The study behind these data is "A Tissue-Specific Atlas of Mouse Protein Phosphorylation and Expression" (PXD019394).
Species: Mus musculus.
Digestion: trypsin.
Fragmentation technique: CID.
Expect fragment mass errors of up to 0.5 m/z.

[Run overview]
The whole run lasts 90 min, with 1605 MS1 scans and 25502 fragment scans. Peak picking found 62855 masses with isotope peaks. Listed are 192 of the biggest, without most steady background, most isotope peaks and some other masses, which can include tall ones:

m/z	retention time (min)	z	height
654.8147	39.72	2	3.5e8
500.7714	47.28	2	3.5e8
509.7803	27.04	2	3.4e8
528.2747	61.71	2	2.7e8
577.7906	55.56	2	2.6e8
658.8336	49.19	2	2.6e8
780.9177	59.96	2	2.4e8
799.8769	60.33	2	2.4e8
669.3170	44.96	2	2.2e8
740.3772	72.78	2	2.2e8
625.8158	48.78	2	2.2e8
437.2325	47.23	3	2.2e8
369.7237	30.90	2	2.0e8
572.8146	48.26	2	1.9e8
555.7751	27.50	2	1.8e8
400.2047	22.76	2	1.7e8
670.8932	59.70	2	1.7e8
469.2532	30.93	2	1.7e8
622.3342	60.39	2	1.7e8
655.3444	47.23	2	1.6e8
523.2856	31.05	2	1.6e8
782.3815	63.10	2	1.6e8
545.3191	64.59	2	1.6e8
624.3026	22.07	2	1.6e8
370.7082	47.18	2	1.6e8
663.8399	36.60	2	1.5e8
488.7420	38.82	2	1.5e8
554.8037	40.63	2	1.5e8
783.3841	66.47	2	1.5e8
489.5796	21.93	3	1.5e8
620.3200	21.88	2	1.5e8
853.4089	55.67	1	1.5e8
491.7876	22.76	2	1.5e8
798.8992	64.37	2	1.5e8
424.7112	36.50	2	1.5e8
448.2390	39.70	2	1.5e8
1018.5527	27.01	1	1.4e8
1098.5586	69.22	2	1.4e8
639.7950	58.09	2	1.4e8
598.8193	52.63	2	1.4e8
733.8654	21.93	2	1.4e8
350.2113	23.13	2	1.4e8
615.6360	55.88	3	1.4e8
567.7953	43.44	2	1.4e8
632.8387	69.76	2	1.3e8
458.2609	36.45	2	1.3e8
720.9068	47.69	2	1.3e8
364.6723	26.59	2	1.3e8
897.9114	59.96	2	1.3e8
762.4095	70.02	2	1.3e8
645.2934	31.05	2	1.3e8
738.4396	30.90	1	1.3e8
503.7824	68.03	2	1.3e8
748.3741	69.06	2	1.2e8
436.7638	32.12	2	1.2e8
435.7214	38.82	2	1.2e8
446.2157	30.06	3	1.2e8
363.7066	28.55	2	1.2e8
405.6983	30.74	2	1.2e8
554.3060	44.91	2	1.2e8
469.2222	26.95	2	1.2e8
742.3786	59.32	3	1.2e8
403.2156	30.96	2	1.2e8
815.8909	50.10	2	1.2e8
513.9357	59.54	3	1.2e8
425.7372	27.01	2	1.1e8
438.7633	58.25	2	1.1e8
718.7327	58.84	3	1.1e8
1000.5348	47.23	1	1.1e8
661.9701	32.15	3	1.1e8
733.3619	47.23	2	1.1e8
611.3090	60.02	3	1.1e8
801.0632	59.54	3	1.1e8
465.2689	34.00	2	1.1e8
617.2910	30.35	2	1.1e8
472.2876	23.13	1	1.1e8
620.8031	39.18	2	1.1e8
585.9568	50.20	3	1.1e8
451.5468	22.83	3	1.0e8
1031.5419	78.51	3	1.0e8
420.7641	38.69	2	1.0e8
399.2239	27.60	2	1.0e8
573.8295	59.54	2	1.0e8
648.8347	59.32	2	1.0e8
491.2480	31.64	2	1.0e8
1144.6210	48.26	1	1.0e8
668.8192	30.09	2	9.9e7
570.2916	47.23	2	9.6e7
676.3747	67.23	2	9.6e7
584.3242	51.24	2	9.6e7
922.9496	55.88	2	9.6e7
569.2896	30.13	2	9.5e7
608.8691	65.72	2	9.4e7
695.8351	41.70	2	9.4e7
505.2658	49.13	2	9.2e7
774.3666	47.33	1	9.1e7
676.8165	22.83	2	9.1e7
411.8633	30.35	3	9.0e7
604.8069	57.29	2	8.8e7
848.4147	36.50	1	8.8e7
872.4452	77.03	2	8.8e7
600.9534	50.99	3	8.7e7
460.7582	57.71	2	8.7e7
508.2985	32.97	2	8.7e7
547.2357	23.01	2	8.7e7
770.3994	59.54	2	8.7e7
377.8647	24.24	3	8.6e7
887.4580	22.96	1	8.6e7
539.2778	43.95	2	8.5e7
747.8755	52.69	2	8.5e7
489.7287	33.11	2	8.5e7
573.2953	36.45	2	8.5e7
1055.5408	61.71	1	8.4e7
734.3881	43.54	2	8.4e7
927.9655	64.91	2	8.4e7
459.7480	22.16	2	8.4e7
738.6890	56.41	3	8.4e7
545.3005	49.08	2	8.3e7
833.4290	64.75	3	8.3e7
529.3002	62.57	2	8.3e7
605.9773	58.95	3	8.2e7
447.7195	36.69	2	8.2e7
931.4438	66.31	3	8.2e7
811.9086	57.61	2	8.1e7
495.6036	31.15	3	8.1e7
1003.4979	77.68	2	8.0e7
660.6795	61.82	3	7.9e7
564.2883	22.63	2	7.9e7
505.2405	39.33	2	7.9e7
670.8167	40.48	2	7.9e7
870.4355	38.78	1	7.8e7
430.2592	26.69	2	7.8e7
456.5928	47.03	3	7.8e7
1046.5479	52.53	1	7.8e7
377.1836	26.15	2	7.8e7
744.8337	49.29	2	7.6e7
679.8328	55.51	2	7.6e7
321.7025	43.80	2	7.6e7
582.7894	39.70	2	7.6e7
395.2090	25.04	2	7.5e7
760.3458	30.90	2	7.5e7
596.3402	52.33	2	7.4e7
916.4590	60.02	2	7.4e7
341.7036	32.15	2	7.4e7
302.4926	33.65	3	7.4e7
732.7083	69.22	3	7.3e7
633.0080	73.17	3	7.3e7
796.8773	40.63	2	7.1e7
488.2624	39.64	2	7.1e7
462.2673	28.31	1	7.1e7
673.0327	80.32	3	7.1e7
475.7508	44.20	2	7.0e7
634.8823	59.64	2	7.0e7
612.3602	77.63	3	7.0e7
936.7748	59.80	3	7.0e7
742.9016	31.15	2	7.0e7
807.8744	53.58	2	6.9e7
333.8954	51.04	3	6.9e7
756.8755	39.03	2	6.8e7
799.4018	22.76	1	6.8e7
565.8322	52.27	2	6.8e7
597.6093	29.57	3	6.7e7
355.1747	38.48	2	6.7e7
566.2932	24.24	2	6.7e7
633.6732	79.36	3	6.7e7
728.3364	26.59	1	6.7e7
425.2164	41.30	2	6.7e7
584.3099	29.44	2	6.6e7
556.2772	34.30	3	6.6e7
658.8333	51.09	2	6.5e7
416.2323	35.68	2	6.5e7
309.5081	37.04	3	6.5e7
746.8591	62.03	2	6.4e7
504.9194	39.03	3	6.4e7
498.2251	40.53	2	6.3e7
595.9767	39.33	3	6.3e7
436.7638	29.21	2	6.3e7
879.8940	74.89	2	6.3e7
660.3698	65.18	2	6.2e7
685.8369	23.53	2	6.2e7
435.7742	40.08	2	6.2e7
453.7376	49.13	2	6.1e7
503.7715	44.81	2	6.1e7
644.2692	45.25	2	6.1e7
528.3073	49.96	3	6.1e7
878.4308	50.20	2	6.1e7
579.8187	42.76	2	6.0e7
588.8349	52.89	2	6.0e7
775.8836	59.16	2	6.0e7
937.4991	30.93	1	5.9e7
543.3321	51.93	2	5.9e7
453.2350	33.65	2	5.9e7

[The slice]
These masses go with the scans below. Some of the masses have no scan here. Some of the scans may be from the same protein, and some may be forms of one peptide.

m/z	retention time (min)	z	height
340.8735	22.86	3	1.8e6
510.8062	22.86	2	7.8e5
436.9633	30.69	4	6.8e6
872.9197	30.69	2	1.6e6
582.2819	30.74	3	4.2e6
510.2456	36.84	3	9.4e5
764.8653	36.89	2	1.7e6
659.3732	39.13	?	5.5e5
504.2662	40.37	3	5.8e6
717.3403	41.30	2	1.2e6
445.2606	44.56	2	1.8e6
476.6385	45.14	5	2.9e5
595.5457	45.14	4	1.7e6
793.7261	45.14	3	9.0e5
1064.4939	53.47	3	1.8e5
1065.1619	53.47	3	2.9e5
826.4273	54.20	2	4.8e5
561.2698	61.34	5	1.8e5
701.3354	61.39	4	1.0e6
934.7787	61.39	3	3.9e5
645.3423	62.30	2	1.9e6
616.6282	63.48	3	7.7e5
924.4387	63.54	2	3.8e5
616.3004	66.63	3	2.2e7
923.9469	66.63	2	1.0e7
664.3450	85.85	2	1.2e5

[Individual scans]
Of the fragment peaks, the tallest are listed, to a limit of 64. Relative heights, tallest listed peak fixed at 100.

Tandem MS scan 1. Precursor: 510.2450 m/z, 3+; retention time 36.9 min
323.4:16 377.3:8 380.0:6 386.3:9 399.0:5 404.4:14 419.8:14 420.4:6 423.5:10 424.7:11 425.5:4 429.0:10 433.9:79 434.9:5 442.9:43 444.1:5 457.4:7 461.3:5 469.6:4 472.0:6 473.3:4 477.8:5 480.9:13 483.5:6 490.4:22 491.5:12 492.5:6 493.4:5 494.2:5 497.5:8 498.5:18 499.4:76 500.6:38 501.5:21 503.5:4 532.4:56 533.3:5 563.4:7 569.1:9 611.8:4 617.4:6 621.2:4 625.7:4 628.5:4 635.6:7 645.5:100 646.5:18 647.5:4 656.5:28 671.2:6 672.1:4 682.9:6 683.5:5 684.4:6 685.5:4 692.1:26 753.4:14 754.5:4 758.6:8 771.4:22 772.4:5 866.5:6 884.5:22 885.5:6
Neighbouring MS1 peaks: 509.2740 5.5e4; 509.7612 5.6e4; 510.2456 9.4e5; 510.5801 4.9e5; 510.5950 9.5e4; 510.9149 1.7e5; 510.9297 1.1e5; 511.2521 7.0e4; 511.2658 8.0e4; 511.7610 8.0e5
Proposed peptide: HGASSEDSLLQDAAK
Posterior probability: 0.99
Not ruled out: -
Protein: Ubiquitin carboxyl-terminal hydrolase isozyme L1 (Uchl1, Q9R0P9)
Fragment ions: y4 at 404.4, y5 at 532.4, y6 at 645.5, y6^2 at 323.4, y7 at 758.6, y8^2 at 423.5, y9^2 at 480.9, b7 at 684.4, b8 at 771.4, b9 at 884.5, b9^2 at 442.9, b10^2 at 499.4, b11^2 at 563.4, b13^2 at 656.5, b14^2 at 692.1, b8-H2O at 753.4, b9-H2O at 866.5, b9-H2O^2 at 433.9, b10-H2O^2 at 490.4, b8^2 or y4-H2O at 386.3, y5 iso1 at 533.3, y6 iso1 at 646.5, b8-H2O iso1 at 754.5, b8 iso1 at 772.4, b9 iso1 at 885.5

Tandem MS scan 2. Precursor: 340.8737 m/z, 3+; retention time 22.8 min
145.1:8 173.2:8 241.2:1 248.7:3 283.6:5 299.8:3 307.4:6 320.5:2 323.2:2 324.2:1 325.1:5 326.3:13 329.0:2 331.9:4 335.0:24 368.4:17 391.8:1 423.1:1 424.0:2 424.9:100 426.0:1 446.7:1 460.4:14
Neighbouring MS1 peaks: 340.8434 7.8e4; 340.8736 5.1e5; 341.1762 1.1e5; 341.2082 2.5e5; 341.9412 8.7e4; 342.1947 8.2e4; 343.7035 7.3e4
Proposed peptide: TALHGLRPR
Posterior probability: 0.98
Not ruled out: -
Protein: Large ribosomal subunit protein mL43 (Mrpl43, Q5RL20)
Fragment ions: y5^2 at 299.8, y6^2 at 368.4, y7^2 at 424.9, y8^2 at 460.4, b2 at 173.2, a2 at 145.1, precursor-H2O^3 at 335.0

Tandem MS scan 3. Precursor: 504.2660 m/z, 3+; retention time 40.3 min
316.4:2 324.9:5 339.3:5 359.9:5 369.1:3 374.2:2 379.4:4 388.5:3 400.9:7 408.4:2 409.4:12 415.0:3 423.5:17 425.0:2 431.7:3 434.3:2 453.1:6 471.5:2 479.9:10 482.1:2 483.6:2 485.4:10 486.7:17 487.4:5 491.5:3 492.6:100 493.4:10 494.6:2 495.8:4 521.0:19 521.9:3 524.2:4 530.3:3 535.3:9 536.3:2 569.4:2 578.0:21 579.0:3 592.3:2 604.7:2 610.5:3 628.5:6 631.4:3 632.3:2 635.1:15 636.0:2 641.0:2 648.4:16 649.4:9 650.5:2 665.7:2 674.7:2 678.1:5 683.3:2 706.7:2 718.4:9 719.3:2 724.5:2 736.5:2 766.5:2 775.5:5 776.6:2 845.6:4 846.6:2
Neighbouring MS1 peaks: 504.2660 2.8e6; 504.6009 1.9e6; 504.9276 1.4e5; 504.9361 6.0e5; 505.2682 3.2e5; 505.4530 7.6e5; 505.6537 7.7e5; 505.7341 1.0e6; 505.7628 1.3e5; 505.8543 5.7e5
Proposed peptide: KGVLETFSGTETNK
Posterior probability: 0.45
Not ruled out: none of these (prob. 0.55)
Protein: GTP:AMP phosphotransferase AK3, mitochondrial (Ak3, Q9WTP7), if the peptide is right
Fragment ions: y7 at 736.5, y9^2 at 492.6, b6 at 628.5, b7 at 775.5, y6-H2O at 631.4, y7-H2O at 718.4, y6-H2O iso1 at 632.3, y7-H2O iso1 at 719.3, b7 iso1 at 776.6

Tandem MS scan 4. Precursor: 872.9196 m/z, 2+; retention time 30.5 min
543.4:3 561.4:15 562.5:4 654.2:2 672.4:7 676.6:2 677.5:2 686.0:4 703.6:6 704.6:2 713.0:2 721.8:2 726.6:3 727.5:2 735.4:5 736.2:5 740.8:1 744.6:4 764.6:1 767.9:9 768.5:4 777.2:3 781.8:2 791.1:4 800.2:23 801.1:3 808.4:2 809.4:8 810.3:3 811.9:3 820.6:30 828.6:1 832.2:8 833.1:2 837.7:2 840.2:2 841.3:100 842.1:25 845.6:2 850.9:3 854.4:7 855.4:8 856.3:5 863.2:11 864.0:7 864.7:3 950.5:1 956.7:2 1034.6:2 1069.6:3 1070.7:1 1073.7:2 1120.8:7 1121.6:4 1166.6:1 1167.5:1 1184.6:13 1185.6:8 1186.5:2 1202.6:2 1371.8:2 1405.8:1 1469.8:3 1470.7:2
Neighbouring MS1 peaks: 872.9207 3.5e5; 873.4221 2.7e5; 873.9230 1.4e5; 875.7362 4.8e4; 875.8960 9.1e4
Proposed peptide: RKEEEHM(+15.99)IDWVEK
Posterior probability: 0.99
Not ruled out: -
Protein: ATP synthase peripheral stalk subunit b, mitochondrial (Atp5pb, Q9CQQ7)
Fragment ions: y4 at 561.4, y5 at 676.6, b5 at 672.4, b6 at 809.4, b8 at 1069.6, b9 at 1184.6, b11 at 1469.8, b12^2 at 800.2, b5-H2O at 654.2, y4 iso1 at 562.5, b6 iso1 at 810.3, b8 iso1 at 1070.7, b11 iso1 at 1470.7

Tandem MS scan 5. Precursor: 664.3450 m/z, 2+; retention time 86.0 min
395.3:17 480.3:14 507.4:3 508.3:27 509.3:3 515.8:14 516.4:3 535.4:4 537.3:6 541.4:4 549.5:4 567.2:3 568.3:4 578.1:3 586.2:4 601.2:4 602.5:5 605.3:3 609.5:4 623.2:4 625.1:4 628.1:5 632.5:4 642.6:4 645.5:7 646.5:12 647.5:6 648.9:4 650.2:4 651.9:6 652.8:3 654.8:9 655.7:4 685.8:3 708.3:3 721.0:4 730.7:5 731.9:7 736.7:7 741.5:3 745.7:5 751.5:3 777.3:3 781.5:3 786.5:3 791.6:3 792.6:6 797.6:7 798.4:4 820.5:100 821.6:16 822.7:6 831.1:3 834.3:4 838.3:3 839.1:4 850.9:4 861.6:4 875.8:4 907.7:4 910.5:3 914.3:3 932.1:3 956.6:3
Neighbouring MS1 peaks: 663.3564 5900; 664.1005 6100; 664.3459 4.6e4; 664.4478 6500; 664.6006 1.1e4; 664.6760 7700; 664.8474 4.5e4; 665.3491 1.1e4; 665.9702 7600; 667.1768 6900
Proposed peptide: (-17.03)-QWPIPWYLNK
Posterior probability: 0.90
Not ruled out: -
Protein: Large ribosomal subunit protein uL29m (Mrpl47, Q8K2Y7)
Fragment ions: y4 at 537.3, y6 at 820.5, y8^2 at 515.8, b3 at 395.3, b4 at 508.3, b6 at 791.6, a4 at 480.3, b4 iso1 at 509.3, y6 iso1 at 821.6

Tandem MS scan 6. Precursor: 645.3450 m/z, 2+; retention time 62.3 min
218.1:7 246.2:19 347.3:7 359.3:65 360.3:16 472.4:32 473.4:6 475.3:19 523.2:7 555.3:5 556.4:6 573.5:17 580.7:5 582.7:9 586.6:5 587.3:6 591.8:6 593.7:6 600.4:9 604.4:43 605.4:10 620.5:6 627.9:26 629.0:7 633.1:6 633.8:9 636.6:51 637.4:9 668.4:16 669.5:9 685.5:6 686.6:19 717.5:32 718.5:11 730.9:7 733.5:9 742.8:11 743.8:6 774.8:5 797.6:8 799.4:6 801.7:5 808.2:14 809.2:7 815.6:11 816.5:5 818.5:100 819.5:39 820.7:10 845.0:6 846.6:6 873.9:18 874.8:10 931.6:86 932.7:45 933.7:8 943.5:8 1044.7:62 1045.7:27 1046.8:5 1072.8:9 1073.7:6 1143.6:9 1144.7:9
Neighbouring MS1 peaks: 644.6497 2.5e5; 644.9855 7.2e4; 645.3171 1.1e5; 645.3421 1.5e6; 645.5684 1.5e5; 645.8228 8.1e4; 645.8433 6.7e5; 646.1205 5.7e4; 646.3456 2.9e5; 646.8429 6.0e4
Proposed peptide: NMLLTLEQEAK
Posterior probability: 0.99
Not ruled out: -
Protein: Large ribosomal subunit protein uL29m (Mrpl47, Q8K2Y7)
Fragment ions: y3 at 347.3, y4 at 475.3, y5 at 604.4, y6 at 717.5, y7 at 818.5, y8 at 931.6, y9 at 1044.7, y9^2 at 523.2, b2 at 246.2, b3 at 359.3, b4 at 472.4, b5 at 573.5, b6 at 686.6, b7 at 815.6, b8 at 943.5, b9 at 1072.8, b10 at 1143.6, y5-NH3 at 587.3, b5-H2O at 555.3, b5-NH3 at 556.4, b6-H2O at 668.4, b7-H2O at 797.6, precursor-H2O^2 at 636.6, b3 iso1 at 360.3, b4 iso1 at 473.4, y5 iso1 at 605.4, y6 iso1 at 718.5, b7 iso1 at 816.5, y7 iso1 at 819.5, y8 iso1 at 932.7, y9 iso1 at 1045.7, b9 iso1 at 1073.7

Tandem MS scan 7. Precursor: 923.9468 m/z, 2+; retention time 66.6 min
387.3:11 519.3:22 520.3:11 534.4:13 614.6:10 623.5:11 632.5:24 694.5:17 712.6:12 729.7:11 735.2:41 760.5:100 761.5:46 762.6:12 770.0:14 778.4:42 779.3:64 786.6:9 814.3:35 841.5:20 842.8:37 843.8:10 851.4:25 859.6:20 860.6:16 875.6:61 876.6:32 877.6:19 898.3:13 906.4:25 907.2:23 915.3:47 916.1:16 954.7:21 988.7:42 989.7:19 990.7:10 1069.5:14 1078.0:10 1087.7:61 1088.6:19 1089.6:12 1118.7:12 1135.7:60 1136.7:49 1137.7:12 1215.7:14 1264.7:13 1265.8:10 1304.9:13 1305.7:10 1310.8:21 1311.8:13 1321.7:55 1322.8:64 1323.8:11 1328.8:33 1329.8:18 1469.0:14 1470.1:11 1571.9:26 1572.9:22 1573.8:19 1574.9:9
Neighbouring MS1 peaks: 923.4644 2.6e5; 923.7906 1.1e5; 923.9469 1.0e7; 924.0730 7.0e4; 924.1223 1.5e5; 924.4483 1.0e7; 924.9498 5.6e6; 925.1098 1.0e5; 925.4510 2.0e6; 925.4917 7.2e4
Proposed peptide: YGASFGEFIDKLNEEK
Posterior probability: 0.99
Not ruled out: -
Protein: ATP synthase peripheral stalk subunit b, mitochondrial (Atp5pb, Q9CQQ7)
Fragment ions: y4 at 519.3, y5 at 632.5, y6 at 760.5, y7 at 875.6, y8 at 988.7, y9 at 1135.7, y10 at 1264.7, y11 at 1321.7, y12 at 1469.0, y12^2 at 735.2, y13^2 at 778.4, y14^2 at 814.3, y15^2 at 842.8, b8 at 859.6, b10 at 1087.7, b11 at 1215.7, b12 at 1328.8, b14 at 1571.9, b14^2 at 786.6, y3-H2O at 387.3, y9-NH3 at 1118.7, b7-H2O at 694.5, b8-H2O at 841.5, b10-H2O at 1069.5, b12-H2O at 1310.8, precursor-H2O^2 at 915.3, y6 iso1 at 761.5, y7 iso1 at 876.6, y8 iso1 at 989.7, b10 iso1 at 1088.6, y9 iso1 at 1136.7, y10 iso1 at 1265.8, b12 iso1 at 1329.8, y12 iso1 at 1470.1, b14 iso1 at 1572.9

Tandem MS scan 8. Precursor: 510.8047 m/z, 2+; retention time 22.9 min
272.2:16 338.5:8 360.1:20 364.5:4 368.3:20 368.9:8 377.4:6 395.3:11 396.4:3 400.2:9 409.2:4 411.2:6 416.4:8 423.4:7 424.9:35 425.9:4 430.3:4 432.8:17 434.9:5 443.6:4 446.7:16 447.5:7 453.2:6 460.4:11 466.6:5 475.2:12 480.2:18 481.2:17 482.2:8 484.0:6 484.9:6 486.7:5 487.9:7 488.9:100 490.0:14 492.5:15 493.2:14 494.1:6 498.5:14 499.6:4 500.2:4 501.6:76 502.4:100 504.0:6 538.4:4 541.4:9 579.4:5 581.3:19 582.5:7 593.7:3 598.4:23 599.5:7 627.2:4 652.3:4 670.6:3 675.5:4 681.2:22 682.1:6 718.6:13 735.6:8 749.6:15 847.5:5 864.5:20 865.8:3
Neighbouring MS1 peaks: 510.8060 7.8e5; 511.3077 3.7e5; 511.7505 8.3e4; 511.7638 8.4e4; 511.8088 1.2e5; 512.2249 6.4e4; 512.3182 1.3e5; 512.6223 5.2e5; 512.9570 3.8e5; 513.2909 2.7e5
The same neutral mass as scan 2, in a different charge state and at about the same time. The peaks in common include scan 2's y6^2, y7^2 and y8^2.
Proposed peptide: TALHGLRPR
Posterior probability: 0.99
Not ruled out: -
Protein: Large ribosomal subunit protein mL43 (Mrpl43, Q5RL20)
Fragment ions: y2 at 272.2, y4 at 541.4, y5 at 598.4, y6 at 735.6, y6^2 at 368.3, y7^2 at 424.9, y8^2 at 460.4, b4 at 423.4, b5 at 480.2, b7 at 749.6, precursor-H2O^2 at 501.6, y5 iso1 at 599.5

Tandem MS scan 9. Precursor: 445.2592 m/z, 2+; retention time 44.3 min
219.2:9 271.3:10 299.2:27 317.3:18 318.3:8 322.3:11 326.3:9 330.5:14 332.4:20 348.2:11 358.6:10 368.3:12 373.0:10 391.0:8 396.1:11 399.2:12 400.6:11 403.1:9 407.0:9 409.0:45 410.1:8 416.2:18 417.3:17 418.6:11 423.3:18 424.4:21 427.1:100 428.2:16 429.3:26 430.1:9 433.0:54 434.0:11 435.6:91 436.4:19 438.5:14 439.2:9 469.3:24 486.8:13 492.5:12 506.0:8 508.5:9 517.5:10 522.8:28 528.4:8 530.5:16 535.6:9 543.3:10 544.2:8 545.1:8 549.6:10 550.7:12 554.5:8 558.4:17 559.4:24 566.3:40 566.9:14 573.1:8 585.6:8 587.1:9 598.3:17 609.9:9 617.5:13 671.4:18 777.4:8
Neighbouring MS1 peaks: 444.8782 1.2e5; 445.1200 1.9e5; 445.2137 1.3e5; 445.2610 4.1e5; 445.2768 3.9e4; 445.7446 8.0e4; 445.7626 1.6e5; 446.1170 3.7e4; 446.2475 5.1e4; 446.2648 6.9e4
Proposed peptide: not identified

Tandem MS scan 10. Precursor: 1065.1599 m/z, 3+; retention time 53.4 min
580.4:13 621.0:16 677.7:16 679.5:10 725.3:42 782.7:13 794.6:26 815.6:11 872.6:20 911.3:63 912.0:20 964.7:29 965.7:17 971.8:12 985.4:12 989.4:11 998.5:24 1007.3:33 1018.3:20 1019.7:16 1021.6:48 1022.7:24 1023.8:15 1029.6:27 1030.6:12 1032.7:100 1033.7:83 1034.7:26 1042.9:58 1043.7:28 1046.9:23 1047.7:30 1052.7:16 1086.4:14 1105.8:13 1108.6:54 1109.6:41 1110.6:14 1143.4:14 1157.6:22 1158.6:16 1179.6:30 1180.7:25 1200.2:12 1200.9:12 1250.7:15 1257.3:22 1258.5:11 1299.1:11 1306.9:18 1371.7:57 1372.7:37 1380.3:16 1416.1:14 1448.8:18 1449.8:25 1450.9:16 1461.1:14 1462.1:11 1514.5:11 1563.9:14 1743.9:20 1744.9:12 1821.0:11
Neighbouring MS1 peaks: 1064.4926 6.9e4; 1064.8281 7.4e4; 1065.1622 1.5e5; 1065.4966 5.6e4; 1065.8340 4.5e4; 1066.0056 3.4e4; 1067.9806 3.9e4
Proposed peptide: DRPSESDELQTIQ(+0.98)EDPTAASGGLDVM(+15.99)ASQK via the M+1 peak
Posterior probability: 0.70
Not ruled out: DRPSESDELQ(+0.98)TIQEDPTAASGGLDVM(+15.99)ASQK via the M+1 peak (prob. 0.15); none of these (prob. 0.15)
Protein: Myelin basic protein (Mbp, P04370)
Fragment ions (best match): y5 at 580.4, y6 at 679.5, y7 at 794.6, y9 at 964.7, y10 at 1021.6, y11 at 1108.6, y12 at 1179.6, y13 at 1250.7, y15 at 1448.8, y15^2 at 725.3, y16 at 1563.9, y16^2 at 782.7, y18^2 at 911.3, b9 at 1029.6, b10 at 1157.6, b12 at 1371.7, b14^2 at 815.6, b18^2 at 1007.3, b19^2 at 1042.9, b20^2 at 1086.4, b23^2 at 1200.2, y9 iso1 at 965.7, y10 iso1 at 1022.7, b9 iso1 at 1030.6, y11 iso1 at 1109.6, b10 iso1 at 1158.6, y12 iso1 at 1180.7, b12 iso1 at 1372.7

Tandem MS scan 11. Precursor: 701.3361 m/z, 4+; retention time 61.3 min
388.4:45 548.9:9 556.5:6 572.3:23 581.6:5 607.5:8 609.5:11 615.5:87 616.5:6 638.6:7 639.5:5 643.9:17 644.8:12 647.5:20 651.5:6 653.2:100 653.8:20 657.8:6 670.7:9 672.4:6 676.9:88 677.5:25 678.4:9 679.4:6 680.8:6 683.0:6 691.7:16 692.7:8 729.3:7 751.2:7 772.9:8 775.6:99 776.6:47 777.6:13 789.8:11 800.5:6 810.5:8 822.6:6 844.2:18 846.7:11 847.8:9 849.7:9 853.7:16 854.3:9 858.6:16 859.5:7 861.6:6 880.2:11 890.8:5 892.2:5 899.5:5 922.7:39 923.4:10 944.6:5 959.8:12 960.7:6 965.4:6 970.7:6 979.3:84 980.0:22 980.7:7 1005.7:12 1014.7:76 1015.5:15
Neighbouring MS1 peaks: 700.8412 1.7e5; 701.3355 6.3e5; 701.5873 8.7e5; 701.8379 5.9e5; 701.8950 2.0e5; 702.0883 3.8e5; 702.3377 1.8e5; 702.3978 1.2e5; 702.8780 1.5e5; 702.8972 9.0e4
Proposed peptide: DEELEHHDTGLDHDAELAPAYALLK
Posterior probability: 0.99
Not ruled out: -
Protein: NADPH-dependent 3-demethoxyubiquinone 3-hydroxylase, mitochondrial (Coq7, P97478)
Fragment ions: y5 at 607.5, y7 at 775.6, y7^2 at 388.4, y8 at 846.7, y9 at 959.8, b14^2 at 822.6, b14^3 at 548.9, b16^2 at 922.7, b16^3 at 615.5, b17^2 at 979.3, b17^3 at 653.2, b18^2 at 1014.7, b18^3 at 676.9, b8 or b18-H2O^2 at 1005.7, y7 iso1 at 776.6, y9 iso1 at 960.7

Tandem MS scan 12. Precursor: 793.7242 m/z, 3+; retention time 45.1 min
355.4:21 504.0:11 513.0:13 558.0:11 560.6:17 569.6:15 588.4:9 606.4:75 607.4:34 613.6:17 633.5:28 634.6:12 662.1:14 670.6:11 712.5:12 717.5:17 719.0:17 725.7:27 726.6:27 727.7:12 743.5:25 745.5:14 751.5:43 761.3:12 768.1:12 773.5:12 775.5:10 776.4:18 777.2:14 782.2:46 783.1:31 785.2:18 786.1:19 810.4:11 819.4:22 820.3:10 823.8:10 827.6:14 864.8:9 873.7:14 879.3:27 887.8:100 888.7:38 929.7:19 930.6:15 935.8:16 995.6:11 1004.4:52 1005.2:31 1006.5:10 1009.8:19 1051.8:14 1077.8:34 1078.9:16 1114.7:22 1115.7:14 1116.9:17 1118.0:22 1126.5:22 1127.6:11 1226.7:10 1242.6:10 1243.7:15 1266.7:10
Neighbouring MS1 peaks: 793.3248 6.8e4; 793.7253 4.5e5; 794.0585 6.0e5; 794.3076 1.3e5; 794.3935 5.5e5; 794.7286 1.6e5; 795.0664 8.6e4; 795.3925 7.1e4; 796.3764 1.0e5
Proposed peptide: KPFHTDNPSIQGQWHPFTNK
Posterior probability: 0.99
Not ruled out: -
Protein: Large ribosomal subunit protein mL43 (Mrpl43, Q5RL20)
Fragment ions: y5 at 606.4, y6 at 743.5, y7 at 929.7, y9 at 1114.7, y9^2 at 558.0, y10 at 1242.6, y14^2 at 827.6, y16^2 at 935.8, y17^2 at 1004.4, y18^2 at 1077.8, y18^3 at 719.0, y19^2 at 1126.5, y19^3 at 751.5, b9^2 at 513.0, b10^2 at 569.6, b11^2 at 633.5, b12^2 at 662.1, b15^2 at 887.8, b17^2 at 1009.8, b3-H2O at 355.4, b10-H2O^2 at 560.6, y5 iso1 at 607.4, y9 iso1 at 1115.7

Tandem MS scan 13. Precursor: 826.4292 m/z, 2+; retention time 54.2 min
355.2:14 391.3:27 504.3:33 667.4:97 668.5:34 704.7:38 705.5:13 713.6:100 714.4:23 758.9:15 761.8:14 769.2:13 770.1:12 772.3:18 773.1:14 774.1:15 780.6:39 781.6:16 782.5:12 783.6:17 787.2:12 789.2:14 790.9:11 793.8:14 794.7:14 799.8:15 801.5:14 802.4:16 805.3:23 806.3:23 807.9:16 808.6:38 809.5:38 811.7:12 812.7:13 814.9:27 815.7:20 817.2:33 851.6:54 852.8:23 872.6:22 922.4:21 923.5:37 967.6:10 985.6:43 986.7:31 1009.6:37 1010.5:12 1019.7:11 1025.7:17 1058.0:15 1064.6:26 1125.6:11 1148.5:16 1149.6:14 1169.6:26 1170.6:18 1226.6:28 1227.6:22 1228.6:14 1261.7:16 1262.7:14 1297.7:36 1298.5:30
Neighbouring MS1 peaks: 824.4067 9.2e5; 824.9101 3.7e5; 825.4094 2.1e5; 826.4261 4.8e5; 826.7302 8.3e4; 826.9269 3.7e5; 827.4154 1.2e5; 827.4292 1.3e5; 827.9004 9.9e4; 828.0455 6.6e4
Proposed peptide: IIQAGC(+57.02)SAAIYLSER
Posterior probability: 0.99
Not ruled out: -
Protein: NADPH-dependent 3-demethoxyubiquinone 3-hydroxylase, mitochondrial (Coq7, P97478)
Fragment ions: y3 at 391.3, y4 at 504.3, y5 at 667.4, y6 at 780.6, y7 at 851.6, y9 at 1009.6, y10 at 1169.6, y11 at 1226.6, y12 at 1297.7, y13^2 at 713.6, b3 at 355.2, b8 at 801.5, b9 at 872.6, b10 at 985.6, b11 at 1148.5, b12 at 1261.7, b10-H2O at 967.6, precursor-H2O^2 at 817.2, y5 iso1 at 668.5, y6 iso1 at 781.6, y7 iso1 at 852.8, b10 iso1 at 986.7, y9 iso1 at 1010.5, b11 iso1 at 1149.6, y10 iso1 at 1170.6, y11 iso1 at 1227.6, b12 iso1 at 1262.7, y12 iso1 at 1298.5

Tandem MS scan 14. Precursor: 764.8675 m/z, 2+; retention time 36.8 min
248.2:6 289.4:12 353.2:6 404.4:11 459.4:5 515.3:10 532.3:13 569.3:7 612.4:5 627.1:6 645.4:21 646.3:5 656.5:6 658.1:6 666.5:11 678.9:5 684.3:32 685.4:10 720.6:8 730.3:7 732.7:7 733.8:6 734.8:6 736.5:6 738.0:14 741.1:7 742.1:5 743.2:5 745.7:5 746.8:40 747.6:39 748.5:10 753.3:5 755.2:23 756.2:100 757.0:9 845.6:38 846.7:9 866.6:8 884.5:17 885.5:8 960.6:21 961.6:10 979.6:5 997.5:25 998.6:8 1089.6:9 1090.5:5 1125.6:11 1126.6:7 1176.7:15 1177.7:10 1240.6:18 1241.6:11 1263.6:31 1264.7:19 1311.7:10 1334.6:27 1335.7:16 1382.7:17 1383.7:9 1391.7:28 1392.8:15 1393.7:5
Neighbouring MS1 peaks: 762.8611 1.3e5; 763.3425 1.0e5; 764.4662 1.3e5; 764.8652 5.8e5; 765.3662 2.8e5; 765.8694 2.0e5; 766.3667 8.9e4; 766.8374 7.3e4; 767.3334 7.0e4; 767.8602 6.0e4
The same neutral mass as scan 1, in a different charge state and at about the same time. Recurring here: scan 1's b7, b9, y4, y5 and y6.
Proposed peptide: HGASSEDSLLQDAAK
Posterior probability: 0.99
Not ruled out: -
Protein: Ubiquitin carboxyl-terminal hydrolase isozyme L1 (Uchl1, Q9R0P9)
Fragment ions: y3 at 289.4, y4 at 404.4, y5 at 532.3, y6 at 645.4, y8 at 845.6, y9 at 960.6, y10 at 1089.6, y11 at 1176.7, y12 at 1263.6, y13 at 1334.6, y14 at 1391.7, b4 at 353.2, b6 at 569.3, b7 at 684.3, b9 at 884.5, b10 at 997.5, b11 at 1125.6, b12 at 1240.6, b13 at 1311.7, b14 at 1382.7, y5-NH3 at 515.3, b3-H2O at 248.2, b8-H2O at 753.3, b10-H2O at 979.6, precursor-H2O^2 at 756.2, y6 iso1 at 646.3, b7 iso1 at 685.4, y8 iso1 at 846.7, b9 iso1 at 885.5, y9 iso1 at 961.6, b10 iso1 at 998.6, y10 iso1 at 1090.5, b11 iso1 at 1126.6, y11 iso1 at 1177.7, b12 iso1 at 1241.6, y12 iso1 at 1264.7, y13 iso1 at 1335.7, b14 iso1 at 1383.7, y14 iso1 at 1392.8

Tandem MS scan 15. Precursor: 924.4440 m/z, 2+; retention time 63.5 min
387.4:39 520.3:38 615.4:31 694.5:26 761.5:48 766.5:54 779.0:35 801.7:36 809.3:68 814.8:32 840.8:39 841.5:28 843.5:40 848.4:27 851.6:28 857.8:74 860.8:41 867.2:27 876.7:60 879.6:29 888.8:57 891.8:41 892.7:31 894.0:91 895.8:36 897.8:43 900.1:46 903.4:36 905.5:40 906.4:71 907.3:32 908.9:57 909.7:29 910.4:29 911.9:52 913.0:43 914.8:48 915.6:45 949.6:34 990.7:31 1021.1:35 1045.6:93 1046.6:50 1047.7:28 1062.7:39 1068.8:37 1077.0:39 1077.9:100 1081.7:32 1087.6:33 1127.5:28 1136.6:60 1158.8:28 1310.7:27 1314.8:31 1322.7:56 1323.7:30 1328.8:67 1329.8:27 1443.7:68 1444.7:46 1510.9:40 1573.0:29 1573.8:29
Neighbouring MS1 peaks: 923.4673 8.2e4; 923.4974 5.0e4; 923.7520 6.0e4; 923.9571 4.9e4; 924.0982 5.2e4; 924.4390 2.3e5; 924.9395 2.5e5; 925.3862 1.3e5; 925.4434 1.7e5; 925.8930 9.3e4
Proposed peptide: YGASFGEFIDKLN(+0.98)EEK
Posterior probability: 0.98
Not ruled out: -
Protein: ATP synthase peripheral stalk subunit b, mitochondrial (Atp5pb, Q9CQQ7)
Fragment ions: y4 at 520.3, y6 at 761.5, y9 at 1136.6, y11 at 1322.7, y13^2 at 779.0, b10 at 1087.6, b12 at 1328.8, b13 at 1443.7, b14 at 1573.0, b15^2 at 851.6, b7-H2O at 694.5, b8-H2O at 841.5, b12-H2O at 1310.7, y11 iso1 at 1323.7, b12 iso1 at 1329.8, b13 iso1 at 1444.7, b14 iso1 at 1573.8

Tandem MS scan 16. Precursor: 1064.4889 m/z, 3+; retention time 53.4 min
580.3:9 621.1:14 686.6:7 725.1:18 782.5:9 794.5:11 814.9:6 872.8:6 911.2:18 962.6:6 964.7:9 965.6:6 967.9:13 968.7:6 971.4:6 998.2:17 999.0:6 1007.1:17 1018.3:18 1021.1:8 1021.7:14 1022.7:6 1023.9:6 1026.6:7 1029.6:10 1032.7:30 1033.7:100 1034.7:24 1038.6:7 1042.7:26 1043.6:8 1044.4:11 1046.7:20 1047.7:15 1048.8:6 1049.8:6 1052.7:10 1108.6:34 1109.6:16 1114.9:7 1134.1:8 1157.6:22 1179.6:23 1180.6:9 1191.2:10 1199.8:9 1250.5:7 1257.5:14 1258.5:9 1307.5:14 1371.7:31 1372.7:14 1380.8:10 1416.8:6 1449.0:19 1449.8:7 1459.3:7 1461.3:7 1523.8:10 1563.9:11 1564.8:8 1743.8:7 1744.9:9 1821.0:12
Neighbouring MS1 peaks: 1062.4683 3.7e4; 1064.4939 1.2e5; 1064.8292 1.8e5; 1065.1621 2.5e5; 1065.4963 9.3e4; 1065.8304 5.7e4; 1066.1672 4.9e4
Proposed peptide: DRPSESDELQTIQEDPTAASGGLDVM(+15.99)ASQK
Posterior probability: 0.99
Not ruled out: -
Protein: Myelin basic protein (Mbp, P04370)
Fragment ions: y5 at 580.3, y7 at 794.5, y9 at 964.7, y10 at 1021.7, y11 at 1108.6, y12 at 1179.6, y15 at 1449.0, y15^2 at 725.1, y16 at 1563.9, y16^2 at 782.5, y18 at 1821.0, y18^2 at 911.2, y19^2 at 967.9, y20^2 at 1018.3, b9 at 1029.6, b10 at 1157.6, b12 at 1371.7, b12^2 at 686.6, b14^2 at 814.9, b15 at 1743.8, b17^2 at 971.4, b18^2 at 1007.1, b19^2 at 1042.7, b23^2 at 1199.8, b24^2 at 1257.5, b28^2 at 1459.3, b17-H2O^2 at 962.6, b18-H2O^2 at 998.2, b19-H2O^2 at 1033.7, b22-H2O^2 at 1134.1, y9 iso1 at 965.6, y10 iso1 at 1022.7, y11 iso1 at 1109.6, y12 iso1 at 1180.6, b12 iso1 at 1372.7, y15 iso1 at 1449.8, y16 iso1 at 1564.8, b15 iso1 at 1744.9

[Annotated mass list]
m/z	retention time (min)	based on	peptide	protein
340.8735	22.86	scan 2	TALHGLRPR	Mrpl43
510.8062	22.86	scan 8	TALHGLRPR	Mrpl43
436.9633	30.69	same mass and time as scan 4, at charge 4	RKEEEHM(+15.99)IDWVEK	Atp5pb
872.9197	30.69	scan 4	RKEEEHM(+15.99)IDWVEK	Atp5pb
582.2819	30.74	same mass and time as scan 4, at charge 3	RKEEEHM(+15.99)IDWVEK	Atp5pb
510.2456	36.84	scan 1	HGASSEDSLLQDAAK	Uchl1
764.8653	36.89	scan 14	HGASSEDSLLQDAAK	Uchl1
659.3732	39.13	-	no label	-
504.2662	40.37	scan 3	KGVLETFSGTETNK (only a guess)	Ak3, if the peptide is right
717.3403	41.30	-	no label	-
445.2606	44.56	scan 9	no label	-
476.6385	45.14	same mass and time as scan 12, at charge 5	KPFHTDNPSIQGQWHPFTNK	Mrpl43
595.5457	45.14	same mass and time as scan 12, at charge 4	KPFHTDNPSIQGQWHPFTNK	Mrpl43
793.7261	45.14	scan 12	KPFHTDNPSIQGQWHPFTNK	Mrpl43
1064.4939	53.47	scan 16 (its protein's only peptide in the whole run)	DRPSESDELQTIQEDPTAASGGLDVM(+15.99)ASQK	Mbp (rests on one peptide)
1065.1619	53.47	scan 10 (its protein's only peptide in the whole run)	DRPSESDELQTIQ(+0.98)EDPTAASGGLDVM(+15.99)ASQK via the M+1 peak (uncertain)	Mbp (rests on one peptide)
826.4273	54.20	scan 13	IIQAGC(+57.02)SAAIYLSER	Coq7
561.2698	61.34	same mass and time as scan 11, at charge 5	DEELEHHDTGLDHDAELAPAYALLK	Coq7
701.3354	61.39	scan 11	DEELEHHDTGLDHDAELAPAYALLK	Coq7
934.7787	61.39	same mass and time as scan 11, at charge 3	DEELEHHDTGLDHDAELAPAYALLK	Coq7
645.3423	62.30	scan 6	NMLLTLEQEAK	Mrpl47
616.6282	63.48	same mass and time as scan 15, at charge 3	YGASFGEFIDKLN(+0.98)EEK	Atp5pb
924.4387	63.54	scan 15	YGASFGEFIDKLN(+0.98)EEK	Atp5pb
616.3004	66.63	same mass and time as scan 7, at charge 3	YGASFGEFIDKLNEEK	Atp5pb
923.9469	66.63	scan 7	YGASFGEFIDKLNEEK	Atp5pb
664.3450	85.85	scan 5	(-17.03)-QWPIPWYLNK	Mrpl47

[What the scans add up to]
- Scans 2, 8 and 12: 2 peptides of Large ribosomal subunit protein mL43 (Mrpl43, Q5RL20). These scans cover residues 117-136 and 138-146 of its 159 residues.
- Scans 4, 7 and 15: 2 peptides of ATP synthase peripheral stalk subunit b, mitochondrial (Atp5pb, Q9CQQ7). These scans cover residues 116-131 and 209-221 of its 256 residues.
- Scans 5 and 6: 2 peptides of Large ribosomal subunit protein uL29m (Mrpl47, Q8K2Y7). These scans cover residues 112-122 and 185-194 of its 252 residues.
- Scans 11 and 13: 2 peptides of NADPH-dependent 3-demethoxyubiquinone 3-hydroxylase, mitochondrial (Coq7, P97478). These scans cover residues 176-200 and 202-216 of its 217 residues.